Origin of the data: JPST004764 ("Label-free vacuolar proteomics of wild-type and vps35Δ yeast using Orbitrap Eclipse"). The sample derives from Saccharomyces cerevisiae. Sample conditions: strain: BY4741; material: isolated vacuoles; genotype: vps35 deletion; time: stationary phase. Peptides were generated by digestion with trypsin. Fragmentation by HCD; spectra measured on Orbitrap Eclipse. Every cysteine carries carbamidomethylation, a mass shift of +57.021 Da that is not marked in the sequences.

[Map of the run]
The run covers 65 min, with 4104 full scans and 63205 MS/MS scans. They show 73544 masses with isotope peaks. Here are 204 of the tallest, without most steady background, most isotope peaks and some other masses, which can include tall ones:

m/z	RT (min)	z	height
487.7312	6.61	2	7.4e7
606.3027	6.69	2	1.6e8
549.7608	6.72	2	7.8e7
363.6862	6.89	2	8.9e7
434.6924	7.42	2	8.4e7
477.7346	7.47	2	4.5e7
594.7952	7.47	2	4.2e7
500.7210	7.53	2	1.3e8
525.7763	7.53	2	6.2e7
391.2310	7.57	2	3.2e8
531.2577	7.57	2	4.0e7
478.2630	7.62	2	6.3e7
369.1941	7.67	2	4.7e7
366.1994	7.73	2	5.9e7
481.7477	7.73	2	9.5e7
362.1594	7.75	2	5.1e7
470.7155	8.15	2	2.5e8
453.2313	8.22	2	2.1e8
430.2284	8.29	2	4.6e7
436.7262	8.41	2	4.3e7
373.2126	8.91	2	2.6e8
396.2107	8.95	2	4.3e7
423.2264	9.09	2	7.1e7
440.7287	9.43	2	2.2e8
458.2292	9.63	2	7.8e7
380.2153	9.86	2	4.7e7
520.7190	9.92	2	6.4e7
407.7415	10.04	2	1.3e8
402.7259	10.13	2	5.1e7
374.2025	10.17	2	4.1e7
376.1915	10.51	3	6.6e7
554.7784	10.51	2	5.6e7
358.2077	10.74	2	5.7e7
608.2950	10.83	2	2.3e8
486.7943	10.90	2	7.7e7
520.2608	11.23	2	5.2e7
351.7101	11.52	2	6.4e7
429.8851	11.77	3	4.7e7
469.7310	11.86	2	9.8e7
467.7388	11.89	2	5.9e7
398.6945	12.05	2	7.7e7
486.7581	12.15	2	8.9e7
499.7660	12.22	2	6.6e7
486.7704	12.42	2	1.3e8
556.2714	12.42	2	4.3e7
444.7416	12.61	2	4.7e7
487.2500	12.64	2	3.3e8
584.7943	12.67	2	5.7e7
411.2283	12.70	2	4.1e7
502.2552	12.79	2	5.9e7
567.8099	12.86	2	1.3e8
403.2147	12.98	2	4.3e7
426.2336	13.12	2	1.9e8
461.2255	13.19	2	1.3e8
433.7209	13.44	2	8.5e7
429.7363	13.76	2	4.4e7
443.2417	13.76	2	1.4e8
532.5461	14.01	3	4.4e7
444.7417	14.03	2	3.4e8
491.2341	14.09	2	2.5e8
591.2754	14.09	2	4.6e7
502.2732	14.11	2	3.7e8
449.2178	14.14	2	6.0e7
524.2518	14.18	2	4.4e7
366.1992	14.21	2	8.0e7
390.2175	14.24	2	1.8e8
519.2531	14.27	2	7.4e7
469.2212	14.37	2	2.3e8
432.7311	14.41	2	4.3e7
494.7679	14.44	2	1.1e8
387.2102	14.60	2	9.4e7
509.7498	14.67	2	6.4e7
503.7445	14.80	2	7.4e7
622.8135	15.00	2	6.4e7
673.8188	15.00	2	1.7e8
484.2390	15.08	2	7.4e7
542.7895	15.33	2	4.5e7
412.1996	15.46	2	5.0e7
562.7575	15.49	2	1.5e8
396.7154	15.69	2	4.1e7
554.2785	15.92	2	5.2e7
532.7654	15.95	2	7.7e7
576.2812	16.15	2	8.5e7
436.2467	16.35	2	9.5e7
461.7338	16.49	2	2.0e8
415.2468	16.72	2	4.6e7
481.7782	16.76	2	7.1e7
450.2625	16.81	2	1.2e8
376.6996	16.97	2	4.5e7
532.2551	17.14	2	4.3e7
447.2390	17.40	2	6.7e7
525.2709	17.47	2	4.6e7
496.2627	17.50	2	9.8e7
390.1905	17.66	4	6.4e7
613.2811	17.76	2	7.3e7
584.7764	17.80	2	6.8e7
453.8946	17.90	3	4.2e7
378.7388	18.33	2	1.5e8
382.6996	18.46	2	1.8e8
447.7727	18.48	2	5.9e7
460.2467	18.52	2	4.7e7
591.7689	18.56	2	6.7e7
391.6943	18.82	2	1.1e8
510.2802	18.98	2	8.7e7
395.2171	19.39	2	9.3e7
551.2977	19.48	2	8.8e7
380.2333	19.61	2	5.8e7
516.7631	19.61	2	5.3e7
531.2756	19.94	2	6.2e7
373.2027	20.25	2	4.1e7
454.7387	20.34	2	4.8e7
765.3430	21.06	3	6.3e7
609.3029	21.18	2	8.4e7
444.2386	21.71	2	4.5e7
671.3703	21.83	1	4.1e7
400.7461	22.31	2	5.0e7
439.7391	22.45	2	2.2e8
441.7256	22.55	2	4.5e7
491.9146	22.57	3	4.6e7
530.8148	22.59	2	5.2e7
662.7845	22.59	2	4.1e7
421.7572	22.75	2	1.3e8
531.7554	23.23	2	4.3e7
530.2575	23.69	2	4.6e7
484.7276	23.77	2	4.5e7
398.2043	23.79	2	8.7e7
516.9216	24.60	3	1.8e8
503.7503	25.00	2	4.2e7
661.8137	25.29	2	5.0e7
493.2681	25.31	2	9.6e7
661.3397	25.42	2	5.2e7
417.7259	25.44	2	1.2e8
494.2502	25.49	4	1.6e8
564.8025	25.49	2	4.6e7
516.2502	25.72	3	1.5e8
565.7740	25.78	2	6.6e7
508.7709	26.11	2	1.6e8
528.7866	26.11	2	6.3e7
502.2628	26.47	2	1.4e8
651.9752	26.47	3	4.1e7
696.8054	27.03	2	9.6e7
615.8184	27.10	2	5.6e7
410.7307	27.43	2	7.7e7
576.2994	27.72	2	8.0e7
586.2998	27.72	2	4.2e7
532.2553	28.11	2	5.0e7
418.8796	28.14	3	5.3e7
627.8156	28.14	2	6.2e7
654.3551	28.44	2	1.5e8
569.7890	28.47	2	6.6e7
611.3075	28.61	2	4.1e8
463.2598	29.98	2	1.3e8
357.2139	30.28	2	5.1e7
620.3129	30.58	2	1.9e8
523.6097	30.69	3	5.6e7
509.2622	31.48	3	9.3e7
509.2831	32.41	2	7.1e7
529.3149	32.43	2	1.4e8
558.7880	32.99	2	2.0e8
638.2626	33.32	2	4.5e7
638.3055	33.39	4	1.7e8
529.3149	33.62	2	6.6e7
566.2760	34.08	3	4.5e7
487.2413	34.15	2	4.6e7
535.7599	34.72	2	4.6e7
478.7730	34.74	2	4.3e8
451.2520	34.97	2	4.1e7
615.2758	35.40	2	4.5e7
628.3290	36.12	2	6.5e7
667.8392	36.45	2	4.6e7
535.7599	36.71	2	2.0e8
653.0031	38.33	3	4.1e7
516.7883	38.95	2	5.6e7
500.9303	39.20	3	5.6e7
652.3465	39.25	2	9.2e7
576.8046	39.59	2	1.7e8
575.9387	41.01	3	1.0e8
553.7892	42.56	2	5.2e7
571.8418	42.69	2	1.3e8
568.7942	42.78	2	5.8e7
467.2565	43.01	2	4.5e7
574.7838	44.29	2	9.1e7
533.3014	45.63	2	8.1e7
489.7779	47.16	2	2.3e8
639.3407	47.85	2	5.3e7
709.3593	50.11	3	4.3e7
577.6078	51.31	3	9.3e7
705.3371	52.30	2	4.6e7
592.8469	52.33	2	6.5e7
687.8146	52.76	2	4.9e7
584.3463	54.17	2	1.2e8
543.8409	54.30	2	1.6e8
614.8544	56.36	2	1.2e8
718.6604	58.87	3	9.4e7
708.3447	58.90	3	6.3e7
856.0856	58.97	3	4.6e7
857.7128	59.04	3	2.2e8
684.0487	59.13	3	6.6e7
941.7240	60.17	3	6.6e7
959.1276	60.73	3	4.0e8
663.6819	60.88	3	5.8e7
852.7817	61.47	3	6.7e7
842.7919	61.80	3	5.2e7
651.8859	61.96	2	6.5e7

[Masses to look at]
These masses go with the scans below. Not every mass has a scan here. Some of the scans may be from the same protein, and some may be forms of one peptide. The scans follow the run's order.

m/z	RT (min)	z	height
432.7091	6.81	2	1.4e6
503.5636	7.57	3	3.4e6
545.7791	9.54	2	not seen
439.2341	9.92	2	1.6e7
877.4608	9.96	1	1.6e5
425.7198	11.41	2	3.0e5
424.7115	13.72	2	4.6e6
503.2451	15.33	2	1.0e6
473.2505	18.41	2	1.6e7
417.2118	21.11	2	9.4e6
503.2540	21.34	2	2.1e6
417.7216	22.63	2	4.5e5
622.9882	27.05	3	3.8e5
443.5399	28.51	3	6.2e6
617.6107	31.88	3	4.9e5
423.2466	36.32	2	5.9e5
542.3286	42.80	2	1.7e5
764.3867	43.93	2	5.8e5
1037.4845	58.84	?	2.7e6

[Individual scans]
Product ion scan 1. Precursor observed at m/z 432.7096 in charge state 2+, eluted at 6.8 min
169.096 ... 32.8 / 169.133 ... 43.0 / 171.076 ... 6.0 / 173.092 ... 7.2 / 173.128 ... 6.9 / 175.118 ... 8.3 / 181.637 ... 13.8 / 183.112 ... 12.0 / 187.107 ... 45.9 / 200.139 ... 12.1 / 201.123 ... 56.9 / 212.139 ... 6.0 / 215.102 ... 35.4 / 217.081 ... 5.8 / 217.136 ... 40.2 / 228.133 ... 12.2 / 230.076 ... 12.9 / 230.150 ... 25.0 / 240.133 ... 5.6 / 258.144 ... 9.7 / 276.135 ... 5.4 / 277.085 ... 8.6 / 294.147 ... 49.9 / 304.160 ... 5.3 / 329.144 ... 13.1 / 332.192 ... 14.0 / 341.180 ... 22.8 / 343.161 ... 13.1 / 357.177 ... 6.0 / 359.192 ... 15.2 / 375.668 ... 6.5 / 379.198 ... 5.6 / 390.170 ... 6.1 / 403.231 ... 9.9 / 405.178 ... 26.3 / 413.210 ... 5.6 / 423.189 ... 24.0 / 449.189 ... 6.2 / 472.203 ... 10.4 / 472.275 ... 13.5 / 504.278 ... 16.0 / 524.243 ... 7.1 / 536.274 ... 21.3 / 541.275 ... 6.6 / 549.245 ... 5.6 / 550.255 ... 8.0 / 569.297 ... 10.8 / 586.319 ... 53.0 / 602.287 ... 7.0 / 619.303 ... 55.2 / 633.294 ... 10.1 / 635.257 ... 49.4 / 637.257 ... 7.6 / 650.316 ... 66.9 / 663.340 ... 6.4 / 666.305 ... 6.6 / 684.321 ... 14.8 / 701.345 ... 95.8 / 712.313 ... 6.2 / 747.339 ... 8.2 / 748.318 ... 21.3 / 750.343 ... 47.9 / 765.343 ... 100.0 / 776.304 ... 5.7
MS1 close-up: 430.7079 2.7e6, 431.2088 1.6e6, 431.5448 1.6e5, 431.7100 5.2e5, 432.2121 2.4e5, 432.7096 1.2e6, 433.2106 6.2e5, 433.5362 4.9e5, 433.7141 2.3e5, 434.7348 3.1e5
Peak labels:
294.15	y2
423.19	y3
536.27	y4
650.32	y5
765.34	y6
215.10	b2
329.14	b3
230.15	y2-CH4SO
276.14	y2-H2O
359.19	y3-CH4SO
405.18	y3-H2O
472.28	y4-CH4SO
586.32	y5-CH4SO
633.29	y5-NH3
701.35	y6-CH4SO
747.34	y6-H2O
748.32	y6-NH3
187.11	a2
343.16	int DNL
357.18	int NLE
390.17	int LEM[Oxidation]
472.20	int DNLE
Candidate: VDNLEM[Oxidation]K
Assignment confidence: 99%
Alternative assignments: none in contention
Protein: Alpha-mannosidase (AMS1, P22855)
Probable second peptide in the scan: IMDTAGQK (2+, m/z 432.22): y3 332.19, y4 403.23, y5 504.28, y6 619.30, y7 750.34

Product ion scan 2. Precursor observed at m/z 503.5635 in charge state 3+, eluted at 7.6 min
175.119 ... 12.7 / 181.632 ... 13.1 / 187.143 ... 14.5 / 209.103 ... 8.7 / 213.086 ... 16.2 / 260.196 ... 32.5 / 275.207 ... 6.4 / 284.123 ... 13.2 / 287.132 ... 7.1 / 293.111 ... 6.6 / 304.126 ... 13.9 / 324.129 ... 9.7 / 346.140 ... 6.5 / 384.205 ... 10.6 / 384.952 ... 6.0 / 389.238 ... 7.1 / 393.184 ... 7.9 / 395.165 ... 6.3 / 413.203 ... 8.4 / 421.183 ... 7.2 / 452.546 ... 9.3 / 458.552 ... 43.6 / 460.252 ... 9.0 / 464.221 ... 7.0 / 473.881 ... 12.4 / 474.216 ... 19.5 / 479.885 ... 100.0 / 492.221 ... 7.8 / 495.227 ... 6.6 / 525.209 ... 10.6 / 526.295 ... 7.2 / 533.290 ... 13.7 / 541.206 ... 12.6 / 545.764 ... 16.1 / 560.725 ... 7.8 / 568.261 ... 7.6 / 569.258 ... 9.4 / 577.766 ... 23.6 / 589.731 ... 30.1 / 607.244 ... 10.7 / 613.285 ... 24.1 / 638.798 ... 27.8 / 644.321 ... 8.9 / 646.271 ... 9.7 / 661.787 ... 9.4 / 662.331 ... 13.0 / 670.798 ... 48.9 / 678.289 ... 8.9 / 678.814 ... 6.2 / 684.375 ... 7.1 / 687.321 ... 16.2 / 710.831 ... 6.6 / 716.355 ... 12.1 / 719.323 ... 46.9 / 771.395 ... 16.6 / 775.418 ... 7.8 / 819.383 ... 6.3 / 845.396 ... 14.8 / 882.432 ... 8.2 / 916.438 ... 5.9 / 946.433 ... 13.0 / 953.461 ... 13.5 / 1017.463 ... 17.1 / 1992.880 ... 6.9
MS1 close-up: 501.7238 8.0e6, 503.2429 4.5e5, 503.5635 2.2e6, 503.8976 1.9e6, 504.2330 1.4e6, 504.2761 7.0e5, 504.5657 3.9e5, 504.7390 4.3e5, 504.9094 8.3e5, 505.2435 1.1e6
Peak labels:
260.20	y2
389.24	y3
526.30	y4
684.38	y6
946.43	y8
1017.46	y9
577.77	y10 2+
613.29	y11 2+
670.80	y12 2+
719.32	y13 2+
479.89	y13 3+
284.12	b3
492.22	b5
678.29	b7
560.73	b11 2+
882.43	y8-CH4SO
953.46	y9-CH4SO
545.76	y10-CH4SO 2+
569.26	y10-NH3 2+
638.80	y12-CH4SO 2+
661.79	y12-H2O 2+
687.32	y13-CH4SO 2+
474.22	b5-H2O
464.22	a5
324.13	int DAH
395.17	int DAHA
421.18	int PDAH
607.24	int PDAHAD
Candidate: APDAHADM[Oxidation]GTHEIK
Assignment confidence: 99%
Alternative assignments: none in contention
Protein: Alpha-mannosidase (AMS1, P22855)

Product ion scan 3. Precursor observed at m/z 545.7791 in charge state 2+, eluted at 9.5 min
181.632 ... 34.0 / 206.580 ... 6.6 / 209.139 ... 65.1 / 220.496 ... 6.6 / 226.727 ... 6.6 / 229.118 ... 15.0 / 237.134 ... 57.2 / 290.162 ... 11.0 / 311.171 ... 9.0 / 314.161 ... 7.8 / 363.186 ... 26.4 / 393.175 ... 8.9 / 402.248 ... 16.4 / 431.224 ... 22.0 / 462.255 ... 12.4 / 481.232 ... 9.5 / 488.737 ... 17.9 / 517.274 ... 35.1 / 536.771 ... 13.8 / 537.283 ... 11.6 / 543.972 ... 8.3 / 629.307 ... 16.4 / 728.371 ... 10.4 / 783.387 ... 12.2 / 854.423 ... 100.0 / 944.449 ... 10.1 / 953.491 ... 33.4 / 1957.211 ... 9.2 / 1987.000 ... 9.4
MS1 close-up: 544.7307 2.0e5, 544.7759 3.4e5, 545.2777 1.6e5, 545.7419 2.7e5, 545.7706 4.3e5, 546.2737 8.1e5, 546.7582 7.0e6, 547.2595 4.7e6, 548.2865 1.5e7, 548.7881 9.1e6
Peak labels:
363.19	y3
462.26	y4
783.39	y7
854.42	y8
953.49	y9
237.13	b2
629.31	b6
728.37	b7
944.45	b9
290.16	b3-H2O
209.14	a2
536.77	precursor-H2O 2+
393.18	int ASAY
Candidate: HVASAYVTDK
Assignment confidence: 99%
Alternative assignments: none in contention
Protein: Kelch repeat-containing protein 1 (KEL1, P38853)

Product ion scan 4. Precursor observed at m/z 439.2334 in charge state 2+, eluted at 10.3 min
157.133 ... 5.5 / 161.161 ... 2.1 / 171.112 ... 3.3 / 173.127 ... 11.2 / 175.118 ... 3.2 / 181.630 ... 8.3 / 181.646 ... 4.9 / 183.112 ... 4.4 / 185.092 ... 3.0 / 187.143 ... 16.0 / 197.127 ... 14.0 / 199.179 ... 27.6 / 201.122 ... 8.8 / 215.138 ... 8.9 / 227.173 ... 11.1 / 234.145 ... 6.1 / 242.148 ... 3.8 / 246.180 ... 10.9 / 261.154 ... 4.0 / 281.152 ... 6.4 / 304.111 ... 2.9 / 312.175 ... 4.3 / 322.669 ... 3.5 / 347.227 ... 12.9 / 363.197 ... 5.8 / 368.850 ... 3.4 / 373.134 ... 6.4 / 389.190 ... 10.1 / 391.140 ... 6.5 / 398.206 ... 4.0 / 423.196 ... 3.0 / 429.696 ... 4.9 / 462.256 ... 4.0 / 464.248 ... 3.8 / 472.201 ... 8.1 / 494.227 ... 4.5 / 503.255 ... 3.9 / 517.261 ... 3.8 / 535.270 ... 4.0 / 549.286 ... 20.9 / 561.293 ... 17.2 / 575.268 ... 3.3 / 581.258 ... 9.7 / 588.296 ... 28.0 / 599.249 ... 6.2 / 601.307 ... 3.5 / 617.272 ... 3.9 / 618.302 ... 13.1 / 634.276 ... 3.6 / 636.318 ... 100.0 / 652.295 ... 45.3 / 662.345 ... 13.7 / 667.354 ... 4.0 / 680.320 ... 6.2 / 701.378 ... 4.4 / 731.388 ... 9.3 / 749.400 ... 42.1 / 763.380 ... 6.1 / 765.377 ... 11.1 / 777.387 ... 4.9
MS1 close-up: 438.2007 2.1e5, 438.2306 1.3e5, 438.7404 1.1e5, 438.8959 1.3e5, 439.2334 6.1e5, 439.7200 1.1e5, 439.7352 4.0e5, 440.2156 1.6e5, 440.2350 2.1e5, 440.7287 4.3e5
Peak labels:
246.18	y2
347.23	y3
462.26	y4
549.29	y5
636.32	y6
749.40	y7
242.15	b3
618.30	y6-H2O
731.39	y7-H2O
398.21	b5-H2O
304.11	int SDT
Candidate: GALSSDTVK
Assignment confidence: 99%
Alternative assignments: none in contention
Protein: Alpha-mannosidase (AMS1, P22855)

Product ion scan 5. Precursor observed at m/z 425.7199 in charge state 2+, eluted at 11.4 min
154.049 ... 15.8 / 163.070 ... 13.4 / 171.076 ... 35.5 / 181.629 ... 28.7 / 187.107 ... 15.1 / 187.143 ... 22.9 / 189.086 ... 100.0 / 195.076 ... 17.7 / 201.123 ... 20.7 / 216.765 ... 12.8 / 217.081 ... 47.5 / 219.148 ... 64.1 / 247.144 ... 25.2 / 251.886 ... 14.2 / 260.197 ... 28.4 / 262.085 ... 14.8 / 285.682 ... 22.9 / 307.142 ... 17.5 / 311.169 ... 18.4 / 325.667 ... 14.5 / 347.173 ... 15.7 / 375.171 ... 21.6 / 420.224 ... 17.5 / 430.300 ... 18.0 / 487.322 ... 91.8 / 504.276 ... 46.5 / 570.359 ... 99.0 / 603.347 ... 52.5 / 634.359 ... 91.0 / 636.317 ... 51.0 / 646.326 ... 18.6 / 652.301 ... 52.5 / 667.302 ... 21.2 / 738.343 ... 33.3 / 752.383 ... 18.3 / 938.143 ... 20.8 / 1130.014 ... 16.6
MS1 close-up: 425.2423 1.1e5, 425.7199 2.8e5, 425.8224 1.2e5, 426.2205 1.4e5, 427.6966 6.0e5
Peak labels:
260.20	y2
430.30	y4
487.32	y5
634.36	y6
217.08	b2
570.36	y6-CH4SO
189.09	a2
262.09	int M[Oxidation]GG
375.17	int M[Oxidation]GGL
Candidate: SEM[Oxidation]GGLIK
Assignment confidence: 99%
Alternative assignments: none in contention
Protein: S-(hydroxymethyl)glutathione dehydrogenase (SFA1, P32771)

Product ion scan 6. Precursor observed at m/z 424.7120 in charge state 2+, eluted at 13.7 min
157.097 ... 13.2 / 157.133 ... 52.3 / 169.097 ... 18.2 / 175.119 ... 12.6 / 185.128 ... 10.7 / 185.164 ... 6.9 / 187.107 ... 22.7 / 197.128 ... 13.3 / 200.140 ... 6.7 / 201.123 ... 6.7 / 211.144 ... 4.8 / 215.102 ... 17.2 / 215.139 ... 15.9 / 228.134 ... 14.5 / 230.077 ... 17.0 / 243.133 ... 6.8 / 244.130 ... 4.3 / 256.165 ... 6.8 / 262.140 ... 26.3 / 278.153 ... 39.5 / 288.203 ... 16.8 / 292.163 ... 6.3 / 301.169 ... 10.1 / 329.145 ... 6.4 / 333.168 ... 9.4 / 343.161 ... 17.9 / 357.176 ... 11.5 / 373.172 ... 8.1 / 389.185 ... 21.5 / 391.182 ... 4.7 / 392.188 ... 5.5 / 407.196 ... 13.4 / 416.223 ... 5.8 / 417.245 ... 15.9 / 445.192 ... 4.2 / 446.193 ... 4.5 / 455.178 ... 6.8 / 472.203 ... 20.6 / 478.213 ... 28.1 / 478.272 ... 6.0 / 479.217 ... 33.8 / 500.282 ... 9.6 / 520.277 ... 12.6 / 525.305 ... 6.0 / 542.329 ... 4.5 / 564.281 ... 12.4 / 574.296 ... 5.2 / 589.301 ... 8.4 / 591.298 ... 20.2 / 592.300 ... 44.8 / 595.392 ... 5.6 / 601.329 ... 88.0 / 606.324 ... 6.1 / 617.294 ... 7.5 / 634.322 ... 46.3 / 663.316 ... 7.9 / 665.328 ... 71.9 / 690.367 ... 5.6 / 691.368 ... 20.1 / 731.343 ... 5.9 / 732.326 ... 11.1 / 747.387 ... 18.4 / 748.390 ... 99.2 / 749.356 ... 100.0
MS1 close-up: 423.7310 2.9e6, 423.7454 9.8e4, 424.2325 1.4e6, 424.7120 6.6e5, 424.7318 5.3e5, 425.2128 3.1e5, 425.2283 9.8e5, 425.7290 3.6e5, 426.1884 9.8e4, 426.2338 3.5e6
Relative to scan 1, the neutral mass is about 16.00 Da lighter. The peaks in common include scan 1's b2 and b3. Shifted by that mass: scan 1's y2 to 278.15, y3 to 407.20, y4 to 520.28, y5 to 634.32, y6 to 749.36.
Peak labels:
278.15	y2
407.20	y3
520.28	y4
634.32	y5
749.36	y6
215.10	b2
329.15	b3
389.19	y3-H2O
617.29	y5-NH3
731.34	y6-H2O
732.33	y6-NH3
187.11	a2
343.16	int DNL
357.18	int NLE
472.20	int DNLE
Candidate: VDNLEMK
Assignment confidence: 99%
Alternative assignments: none in contention
Protein: Alpha-mannosidase (AMS1, P22855)
Probable second peptide in the scan: VGVLSEDK (2+, m/z 423.73): b2 157.10, b3 256.17, y2 262.14, y3 391.18, y4 478.21, y5 591.30, y6 690.37, y7 747.39

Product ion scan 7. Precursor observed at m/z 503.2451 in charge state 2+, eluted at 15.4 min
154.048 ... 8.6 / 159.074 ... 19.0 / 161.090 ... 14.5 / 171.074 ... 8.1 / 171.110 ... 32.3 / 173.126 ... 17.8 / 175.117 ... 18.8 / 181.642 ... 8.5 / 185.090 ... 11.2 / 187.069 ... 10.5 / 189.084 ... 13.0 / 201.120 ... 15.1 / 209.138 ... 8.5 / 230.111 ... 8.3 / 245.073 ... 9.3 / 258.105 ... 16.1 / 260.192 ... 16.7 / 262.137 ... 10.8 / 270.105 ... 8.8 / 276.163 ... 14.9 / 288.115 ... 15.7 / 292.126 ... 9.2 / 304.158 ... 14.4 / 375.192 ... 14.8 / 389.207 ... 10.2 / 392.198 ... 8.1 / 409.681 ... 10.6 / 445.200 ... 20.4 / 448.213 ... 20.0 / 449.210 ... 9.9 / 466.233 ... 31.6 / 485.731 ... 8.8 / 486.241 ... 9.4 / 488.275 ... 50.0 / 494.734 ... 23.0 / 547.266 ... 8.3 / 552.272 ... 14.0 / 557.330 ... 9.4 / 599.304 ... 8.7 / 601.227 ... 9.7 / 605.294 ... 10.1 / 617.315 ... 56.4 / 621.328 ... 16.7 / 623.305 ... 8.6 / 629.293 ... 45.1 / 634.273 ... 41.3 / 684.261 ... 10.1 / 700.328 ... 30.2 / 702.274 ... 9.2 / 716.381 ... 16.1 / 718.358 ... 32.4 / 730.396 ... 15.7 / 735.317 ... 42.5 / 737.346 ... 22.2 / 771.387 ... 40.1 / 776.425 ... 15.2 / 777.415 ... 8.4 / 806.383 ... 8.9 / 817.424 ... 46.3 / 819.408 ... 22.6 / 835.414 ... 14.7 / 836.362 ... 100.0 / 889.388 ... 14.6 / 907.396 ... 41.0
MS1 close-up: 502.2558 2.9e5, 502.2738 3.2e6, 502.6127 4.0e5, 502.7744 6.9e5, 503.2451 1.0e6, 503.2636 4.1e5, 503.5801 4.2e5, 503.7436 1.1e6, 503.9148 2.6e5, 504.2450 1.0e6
Peak labels:
175.12	y1
389.21	y3
488.28	y4
617.32	y5
718.36	y6
819.41	y7
187.07	b2
288.12	b3
599.30	y5-H2O
270.11	b3-H2O
159.07	a2
Candidate: DATTEVVDR
Assignment confidence: 99%
Alternative assignments: none in contention
Protein: Kelch repeat-containing protein 1 (KEL1, P38853)
Probable second peptide in the scan: VATTGEWDK (2+, m/z 503.74): b2 171.11, y2 262.14, y3 448.21, y5 634.27, y6 735.32, y7 836.36, y8 907.40

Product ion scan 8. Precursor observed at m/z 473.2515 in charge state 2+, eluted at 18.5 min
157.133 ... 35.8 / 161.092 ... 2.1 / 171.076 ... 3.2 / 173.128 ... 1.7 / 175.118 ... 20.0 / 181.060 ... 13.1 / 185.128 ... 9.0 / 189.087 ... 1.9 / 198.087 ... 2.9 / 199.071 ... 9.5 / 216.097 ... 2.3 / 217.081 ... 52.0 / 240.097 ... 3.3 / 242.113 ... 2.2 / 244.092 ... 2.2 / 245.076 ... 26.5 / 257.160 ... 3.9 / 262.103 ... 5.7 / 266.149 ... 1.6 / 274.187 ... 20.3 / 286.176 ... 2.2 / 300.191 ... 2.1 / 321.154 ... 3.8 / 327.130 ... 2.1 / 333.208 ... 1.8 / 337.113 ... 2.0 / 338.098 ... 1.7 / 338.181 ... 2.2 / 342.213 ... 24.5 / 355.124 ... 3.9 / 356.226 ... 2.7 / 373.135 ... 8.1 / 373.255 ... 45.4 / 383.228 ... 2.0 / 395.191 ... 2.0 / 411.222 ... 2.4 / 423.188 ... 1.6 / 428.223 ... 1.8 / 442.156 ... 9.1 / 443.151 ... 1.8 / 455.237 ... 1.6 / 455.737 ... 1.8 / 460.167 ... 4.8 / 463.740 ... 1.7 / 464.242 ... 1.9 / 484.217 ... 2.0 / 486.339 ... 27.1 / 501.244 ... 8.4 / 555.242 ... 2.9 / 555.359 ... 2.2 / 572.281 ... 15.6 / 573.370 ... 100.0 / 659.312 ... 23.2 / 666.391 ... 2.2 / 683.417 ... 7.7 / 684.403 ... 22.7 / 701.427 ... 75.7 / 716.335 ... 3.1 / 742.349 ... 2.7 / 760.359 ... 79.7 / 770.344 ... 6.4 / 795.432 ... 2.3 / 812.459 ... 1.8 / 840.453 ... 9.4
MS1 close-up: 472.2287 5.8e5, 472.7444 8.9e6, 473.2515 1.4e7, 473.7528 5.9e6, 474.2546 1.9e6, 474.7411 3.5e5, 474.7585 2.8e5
Peak labels:
175.12	y1
274.19	y2
373.26	y3
486.34	y4
573.37	y5
701.43	y6
245.08	b2
373.14	b3
460.17	b4
257.16	y2-NH3
356.23	y3-NH3
555.36	y5-H2O
683.42	y6-H2O
684.40	y6-NH3
342.21	y6-H2O 2+
812.46	y7-H2O
355.12	b3-H2O
442.16	b4-H2O
555.24	b5-H2O
217.08	a2
464.24	precursor-H2O 2+
198.09	int QS-H2O
216.10	int QS
300.19	int SIV
Candidate: DEQSIVVR
Assignment confidence: 99%
Alternative assignments: none in contention
Protein: Alpha-mannosidase (AMS1, P22855)

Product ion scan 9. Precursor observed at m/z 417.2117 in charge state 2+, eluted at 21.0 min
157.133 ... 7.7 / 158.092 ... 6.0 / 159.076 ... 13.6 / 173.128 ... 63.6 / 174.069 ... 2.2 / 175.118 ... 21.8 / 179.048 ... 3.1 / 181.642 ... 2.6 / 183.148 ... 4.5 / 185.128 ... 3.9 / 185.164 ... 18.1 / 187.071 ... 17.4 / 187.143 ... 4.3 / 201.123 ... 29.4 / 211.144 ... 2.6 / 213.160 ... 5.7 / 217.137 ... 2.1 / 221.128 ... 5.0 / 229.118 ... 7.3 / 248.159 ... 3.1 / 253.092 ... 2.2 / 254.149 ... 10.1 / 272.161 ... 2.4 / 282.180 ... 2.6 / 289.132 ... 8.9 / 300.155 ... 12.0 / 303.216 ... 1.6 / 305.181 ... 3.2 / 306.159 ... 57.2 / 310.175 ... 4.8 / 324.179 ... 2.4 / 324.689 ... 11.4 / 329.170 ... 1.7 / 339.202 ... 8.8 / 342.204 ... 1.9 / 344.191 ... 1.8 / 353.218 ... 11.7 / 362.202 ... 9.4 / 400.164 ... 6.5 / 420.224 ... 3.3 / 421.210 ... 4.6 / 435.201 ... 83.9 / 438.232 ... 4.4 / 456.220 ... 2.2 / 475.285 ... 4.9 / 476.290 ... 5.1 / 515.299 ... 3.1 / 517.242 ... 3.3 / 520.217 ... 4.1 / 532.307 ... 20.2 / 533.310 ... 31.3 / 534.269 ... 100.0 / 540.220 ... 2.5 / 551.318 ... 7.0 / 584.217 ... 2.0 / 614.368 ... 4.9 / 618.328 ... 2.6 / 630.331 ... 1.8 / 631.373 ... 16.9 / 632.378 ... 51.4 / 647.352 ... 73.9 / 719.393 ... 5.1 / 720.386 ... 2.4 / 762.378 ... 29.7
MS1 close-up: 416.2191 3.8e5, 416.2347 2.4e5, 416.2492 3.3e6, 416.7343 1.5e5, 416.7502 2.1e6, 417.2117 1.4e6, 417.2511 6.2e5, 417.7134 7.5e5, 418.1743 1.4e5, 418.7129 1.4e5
Peak labels:
175.12	y1
306.16	y2
435.20	y3
534.27	y4
647.35	y5
324.18	y5 2+
762.38	y6
187.07	b2
300.16	b3
158.09	y1-NH3
289.13	y2-NH3
517.24	y4-NH3
630.33	y5-NH3
159.08	a2
272.16	a3
185.16	int LV-CO
201.12	int DL-CO
213.16	int LV
229.12	int DL
342.20	int LVE
Candidate: ADLVEMR
Assignment confidence: 99%
Alternative assignments: none in contention
Protein: Alpha-mannosidase (AMS1, P22855)

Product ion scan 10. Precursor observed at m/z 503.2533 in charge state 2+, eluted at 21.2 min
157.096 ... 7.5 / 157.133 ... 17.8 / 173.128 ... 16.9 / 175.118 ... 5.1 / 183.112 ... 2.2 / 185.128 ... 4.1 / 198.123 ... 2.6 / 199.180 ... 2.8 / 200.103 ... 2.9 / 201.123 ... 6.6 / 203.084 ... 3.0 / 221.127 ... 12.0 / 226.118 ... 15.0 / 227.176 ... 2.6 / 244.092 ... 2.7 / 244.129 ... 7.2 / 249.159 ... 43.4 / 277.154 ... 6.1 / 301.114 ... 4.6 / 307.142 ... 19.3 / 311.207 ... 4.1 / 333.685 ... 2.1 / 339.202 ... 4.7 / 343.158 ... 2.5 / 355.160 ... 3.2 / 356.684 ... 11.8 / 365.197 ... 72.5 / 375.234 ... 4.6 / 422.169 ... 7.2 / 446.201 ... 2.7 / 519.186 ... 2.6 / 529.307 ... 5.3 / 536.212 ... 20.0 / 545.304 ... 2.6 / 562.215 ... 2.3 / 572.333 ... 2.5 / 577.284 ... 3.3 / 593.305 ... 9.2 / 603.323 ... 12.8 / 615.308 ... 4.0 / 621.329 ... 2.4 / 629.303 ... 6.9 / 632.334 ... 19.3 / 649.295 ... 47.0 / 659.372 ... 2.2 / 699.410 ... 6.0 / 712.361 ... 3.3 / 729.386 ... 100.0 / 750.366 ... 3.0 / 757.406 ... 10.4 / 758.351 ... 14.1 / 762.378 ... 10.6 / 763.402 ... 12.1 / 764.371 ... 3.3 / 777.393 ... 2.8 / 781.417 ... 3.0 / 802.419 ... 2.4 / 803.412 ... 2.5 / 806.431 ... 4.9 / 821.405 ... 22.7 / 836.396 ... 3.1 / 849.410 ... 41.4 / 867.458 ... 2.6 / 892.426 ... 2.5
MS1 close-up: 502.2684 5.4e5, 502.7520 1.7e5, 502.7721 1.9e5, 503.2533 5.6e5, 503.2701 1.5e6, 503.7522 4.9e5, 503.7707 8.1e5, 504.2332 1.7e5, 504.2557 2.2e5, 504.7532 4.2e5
Peak labels:
307.14	y2
422.17	y3
536.21	y4
649.30	y5
762.38	y6
849.41	y7
157.10	b2
244.13	b3
519.19	y4-NH3
226.12	b3-H2O
339.20	b4-H2O
343.16	int LND
Candidate: GVSILNDCK
Assignment confidence: 99%
Alternative assignments: none in contention
Protein: Alpha-mannosidase (AMS1, P22855)

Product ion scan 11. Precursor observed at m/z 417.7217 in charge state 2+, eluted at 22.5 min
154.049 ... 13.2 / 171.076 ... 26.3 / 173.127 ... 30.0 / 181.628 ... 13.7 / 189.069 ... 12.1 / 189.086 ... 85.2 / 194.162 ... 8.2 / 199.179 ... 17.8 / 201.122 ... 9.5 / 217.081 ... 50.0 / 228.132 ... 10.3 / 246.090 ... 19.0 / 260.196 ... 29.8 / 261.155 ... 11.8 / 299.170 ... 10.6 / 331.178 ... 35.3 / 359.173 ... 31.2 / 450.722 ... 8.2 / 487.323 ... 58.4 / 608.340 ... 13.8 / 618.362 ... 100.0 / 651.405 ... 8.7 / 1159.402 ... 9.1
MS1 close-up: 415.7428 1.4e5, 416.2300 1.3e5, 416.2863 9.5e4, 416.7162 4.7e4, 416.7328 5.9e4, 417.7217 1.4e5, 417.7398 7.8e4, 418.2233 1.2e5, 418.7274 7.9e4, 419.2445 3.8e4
Relative to scan 5, the neutral mass is about 16.00 Da lighter. Shared peaks include that scan's b2, y2 and y5. Shifted by that mass: scan 5's y6 to 618.36.
Peak labels:
260.20	y2
487.32	y5
618.36	y6
217.08	b2
189.09	a2
189.07	int MG
246.09	int MGG
359.17	int MGGL
Candidate: SEMGGLIK
Assignment confidence: 90%
Alternative assignments: none in contention
Protein: S-(hydroxymethyl)glutathione dehydrogenase (SFA1, P32771)

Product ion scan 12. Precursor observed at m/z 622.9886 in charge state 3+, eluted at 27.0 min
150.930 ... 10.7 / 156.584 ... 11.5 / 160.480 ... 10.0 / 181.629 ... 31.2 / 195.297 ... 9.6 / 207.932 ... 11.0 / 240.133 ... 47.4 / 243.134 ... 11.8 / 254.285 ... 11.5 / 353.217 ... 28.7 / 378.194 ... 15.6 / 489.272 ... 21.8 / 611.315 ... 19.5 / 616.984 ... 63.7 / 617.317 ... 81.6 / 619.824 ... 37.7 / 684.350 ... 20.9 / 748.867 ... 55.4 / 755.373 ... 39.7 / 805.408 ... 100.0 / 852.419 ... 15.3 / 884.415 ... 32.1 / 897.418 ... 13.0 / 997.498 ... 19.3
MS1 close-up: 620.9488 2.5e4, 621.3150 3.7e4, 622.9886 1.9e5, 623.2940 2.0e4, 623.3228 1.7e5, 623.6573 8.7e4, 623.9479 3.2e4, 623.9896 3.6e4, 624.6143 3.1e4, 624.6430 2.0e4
Peak labels:
489.27	y4
755.37	y6
378.19	y6 2+
884.42	y7
997.50	y8
619.82	y10 2+
684.35	y11 2+
748.87	y12 2+
805.41	y13 2+
611.32	y10-NH3 2+
240.13	b2-H2O
353.22	b3-H2O
616.98	precursor-H2O 3+
617.32	precursor-NH3 3+
243.13	int LE
Candidate: EKLEELQIEHENLSR
Assignment confidence: 99%
Alternative assignments: none in contention
Protein: Kelch repeat-containing protein 1 (KEL1, P38853)

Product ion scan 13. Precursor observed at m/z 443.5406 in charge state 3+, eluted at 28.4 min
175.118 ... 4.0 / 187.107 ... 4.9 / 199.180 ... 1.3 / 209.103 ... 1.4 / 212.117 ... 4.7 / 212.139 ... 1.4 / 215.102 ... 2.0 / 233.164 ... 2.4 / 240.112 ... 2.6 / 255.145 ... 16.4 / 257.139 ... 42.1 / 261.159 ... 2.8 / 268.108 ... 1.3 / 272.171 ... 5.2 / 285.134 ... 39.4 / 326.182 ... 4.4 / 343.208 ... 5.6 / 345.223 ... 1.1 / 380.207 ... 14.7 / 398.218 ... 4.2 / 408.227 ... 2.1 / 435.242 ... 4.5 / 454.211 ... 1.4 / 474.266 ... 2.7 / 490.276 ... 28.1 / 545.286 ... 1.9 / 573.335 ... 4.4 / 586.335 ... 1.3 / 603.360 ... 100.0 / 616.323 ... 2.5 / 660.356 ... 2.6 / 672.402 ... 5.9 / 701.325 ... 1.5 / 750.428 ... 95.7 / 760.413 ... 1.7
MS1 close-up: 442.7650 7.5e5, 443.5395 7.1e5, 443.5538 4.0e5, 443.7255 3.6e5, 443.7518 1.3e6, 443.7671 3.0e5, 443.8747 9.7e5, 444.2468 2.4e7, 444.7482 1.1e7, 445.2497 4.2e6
Peak labels:
454.21	y3
Candidate: LAHEFNYCFK
Assignment confidence: 60%
Alternative assignments: none in contention
Protein: Alpha-mannosidase (AMS1, P22855), if the peptide is right
Probable second peptide in the scan: HFLFAPR (2+, m/z 444.25): y1 175.12, y2 272.17, b2 285.13, y3 343.21, b3 398.22, y4 490.28, b4 545.29, y5 603.36, b5 616.32, y6 750.43

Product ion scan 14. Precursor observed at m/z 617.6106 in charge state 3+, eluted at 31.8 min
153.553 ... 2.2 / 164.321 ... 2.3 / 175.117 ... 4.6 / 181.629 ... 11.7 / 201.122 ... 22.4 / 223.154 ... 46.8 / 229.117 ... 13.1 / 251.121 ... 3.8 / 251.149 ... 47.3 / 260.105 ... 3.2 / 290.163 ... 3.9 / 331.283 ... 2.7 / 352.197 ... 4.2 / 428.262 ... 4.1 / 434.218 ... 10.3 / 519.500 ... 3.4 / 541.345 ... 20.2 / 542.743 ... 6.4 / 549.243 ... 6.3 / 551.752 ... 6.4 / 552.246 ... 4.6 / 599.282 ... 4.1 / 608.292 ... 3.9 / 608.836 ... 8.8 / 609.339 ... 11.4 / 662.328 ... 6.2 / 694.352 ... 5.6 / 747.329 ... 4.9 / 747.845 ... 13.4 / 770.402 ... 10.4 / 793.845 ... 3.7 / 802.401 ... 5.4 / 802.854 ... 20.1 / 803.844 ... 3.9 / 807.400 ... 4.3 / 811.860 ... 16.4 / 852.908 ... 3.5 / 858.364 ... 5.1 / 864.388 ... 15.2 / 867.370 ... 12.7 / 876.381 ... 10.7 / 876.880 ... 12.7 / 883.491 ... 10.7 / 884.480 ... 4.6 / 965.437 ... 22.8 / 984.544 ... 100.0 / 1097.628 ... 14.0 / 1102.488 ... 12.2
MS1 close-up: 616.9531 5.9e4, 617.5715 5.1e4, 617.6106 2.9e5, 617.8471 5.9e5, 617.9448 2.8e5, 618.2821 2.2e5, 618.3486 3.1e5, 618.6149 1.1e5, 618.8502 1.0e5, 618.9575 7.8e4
Peak labels:
175.12	y1
434.22	y3
549.24	y4
662.33	y5
864.39	y7
965.44	y8
1102.49	y9
551.75	y9 2+
608.29	y10 2+
747.33	y12 2+
811.86	y13 2+
876.38	y14 2+
229.12	b2
542.74	y9-H2O 2+
599.28	y10-H2O 2+
802.85	y13-H2O 2+
867.37	y14-H2O 2+
201.12	a2
352.20	int LHT
876.88	y14 2+ iso1
Candidate: VEEYDLHTSDIDMQR
Assignment confidence: 99%
Alternative assignments: none in contention
Protein: Kelch repeat-containing protein 1 (KEL1, P38853)

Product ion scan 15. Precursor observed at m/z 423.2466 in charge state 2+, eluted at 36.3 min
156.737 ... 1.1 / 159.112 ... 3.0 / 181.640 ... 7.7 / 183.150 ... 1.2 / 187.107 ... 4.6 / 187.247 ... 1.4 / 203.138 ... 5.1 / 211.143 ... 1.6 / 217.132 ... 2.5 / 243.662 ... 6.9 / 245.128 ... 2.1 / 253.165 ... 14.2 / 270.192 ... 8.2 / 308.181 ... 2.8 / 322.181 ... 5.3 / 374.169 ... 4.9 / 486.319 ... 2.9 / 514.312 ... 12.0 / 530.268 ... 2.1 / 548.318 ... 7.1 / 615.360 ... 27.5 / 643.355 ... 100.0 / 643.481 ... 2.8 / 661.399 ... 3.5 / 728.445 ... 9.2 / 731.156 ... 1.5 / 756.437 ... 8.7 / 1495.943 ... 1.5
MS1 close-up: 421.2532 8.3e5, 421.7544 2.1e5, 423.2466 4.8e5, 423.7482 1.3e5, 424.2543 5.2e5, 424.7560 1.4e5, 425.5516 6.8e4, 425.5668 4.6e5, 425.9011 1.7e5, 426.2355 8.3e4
Peak labels:
203.14	y2
270.19	b2
514.31	b4
643.36	b5
322.18	b5 2+
756.44	b6
253.17	b2-NH3
486.32	a4
615.36	a5
728.45	a6
217.13	int PF-CO
245.13	int PF
374.17	int PFE
530.27	int RPFE
Candidate: LRPFEIA
Assignment confidence: 90%
Alternative assignments: none in contention
Protein: Alpha-mannosidase (AMS1, P22855)

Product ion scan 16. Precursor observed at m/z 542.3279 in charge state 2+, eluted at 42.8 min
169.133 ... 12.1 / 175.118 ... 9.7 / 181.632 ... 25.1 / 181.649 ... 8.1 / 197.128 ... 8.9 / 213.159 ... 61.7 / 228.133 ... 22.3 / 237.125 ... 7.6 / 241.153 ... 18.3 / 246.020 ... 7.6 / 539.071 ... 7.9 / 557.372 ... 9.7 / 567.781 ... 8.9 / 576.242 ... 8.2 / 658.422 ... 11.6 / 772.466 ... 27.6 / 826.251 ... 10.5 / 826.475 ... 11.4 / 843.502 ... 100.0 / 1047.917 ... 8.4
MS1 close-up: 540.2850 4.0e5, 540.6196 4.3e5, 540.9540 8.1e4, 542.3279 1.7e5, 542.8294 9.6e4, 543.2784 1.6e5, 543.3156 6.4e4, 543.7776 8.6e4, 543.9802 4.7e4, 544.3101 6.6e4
Peak labels: none
Candidate: no reliable match

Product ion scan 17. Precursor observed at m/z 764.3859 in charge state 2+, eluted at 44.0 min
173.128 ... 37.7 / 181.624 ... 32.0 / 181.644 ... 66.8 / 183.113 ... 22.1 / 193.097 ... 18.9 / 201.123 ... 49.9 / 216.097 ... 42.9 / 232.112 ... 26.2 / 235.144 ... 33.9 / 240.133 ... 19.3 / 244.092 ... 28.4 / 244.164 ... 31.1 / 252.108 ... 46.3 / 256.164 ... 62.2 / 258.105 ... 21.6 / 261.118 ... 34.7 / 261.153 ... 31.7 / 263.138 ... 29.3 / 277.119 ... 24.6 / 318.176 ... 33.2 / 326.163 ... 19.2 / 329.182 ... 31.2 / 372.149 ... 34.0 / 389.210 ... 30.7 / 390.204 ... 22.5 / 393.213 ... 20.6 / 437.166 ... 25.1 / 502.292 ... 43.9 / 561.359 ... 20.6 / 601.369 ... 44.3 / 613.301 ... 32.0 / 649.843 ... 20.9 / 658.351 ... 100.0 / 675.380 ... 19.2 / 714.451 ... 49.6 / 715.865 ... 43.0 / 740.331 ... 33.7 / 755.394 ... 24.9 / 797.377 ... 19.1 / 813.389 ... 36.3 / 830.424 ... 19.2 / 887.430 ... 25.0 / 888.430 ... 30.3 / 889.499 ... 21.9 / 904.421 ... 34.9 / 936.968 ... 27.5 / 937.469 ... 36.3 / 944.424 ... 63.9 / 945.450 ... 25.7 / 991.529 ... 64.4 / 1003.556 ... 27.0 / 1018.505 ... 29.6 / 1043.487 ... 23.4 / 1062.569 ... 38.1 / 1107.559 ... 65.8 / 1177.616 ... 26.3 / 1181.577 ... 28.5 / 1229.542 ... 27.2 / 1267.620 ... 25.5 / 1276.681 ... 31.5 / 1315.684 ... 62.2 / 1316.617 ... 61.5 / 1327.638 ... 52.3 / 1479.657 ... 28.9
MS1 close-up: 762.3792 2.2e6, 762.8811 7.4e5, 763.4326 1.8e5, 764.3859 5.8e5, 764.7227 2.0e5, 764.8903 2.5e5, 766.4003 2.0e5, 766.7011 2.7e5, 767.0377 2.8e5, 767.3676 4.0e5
Peak labels:
318.18	y3
389.21	y4
502.29	y5
601.37	y6
714.45	y7
1107.56	y10
1327.64	y12
201.12	b2
183.11	b2-H2O
240.13	b3-H2O
173.13	a2
755.39	precursor-H2O 2+
437.17	int TGYD
Candidate: VTGYDDYIVLANGK
Assignment confidence: 99%
Alternative assignments: none in contention
Protein: Alpha-mannosidase (AMS1, P22855)

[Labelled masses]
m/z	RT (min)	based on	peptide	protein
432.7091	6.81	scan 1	VDNLEM[Oxidation]K	AMS1
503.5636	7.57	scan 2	APDAHADM[Oxidation]GTHEIK	AMS1
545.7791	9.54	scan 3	HVASAYVTDK	KEL1
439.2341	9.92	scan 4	GALSSDTVK	AMS1
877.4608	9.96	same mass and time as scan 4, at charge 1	GALSSDTVK	AMS1
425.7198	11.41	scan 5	SEM[Oxidation]GGLIK	SFA1
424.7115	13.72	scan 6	VDNLEMK	AMS1
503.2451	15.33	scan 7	DATTEVVDR	KEL1
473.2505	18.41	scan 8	DEQSIVVR	AMS1
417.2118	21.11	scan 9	ADLVEMR	AMS1
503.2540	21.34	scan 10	GVSILNDCK	AMS1
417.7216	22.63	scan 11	SEMGGLIK	SFA1
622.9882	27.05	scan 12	EKLEELQIEHENLSR	KEL1
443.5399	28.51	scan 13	LAHEFNYCFK (uncertain)	AMS1, if the peptide is right
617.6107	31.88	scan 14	VEEYDLHTSDIDMQR	KEL1
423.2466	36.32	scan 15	LRPFEIA	AMS1
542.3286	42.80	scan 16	unknown	-
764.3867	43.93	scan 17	VTGYDDYIVLANGK	AMS1
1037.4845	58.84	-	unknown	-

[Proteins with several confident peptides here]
- Scans 1, 2, 4, 6, 8, 9, 10, 15 and 17: 8 peptides of Alpha-mannosidase (AMS1, P22855). These scans cover residues 670-676, 700-713, 896-904, 924-937, 945-953, 1010-1017, 1042-1048 and 1071-1077 of its 1083 residues. Scan 13 may belong here too.
- Scans 3, 7, 12 and 14: 4 peptides of Kelch repeat-containing protein 1 (KEL1, P38853). These scans cover residues 128-137, 425-439, 769-777 and 892-906 of its 1164 residues.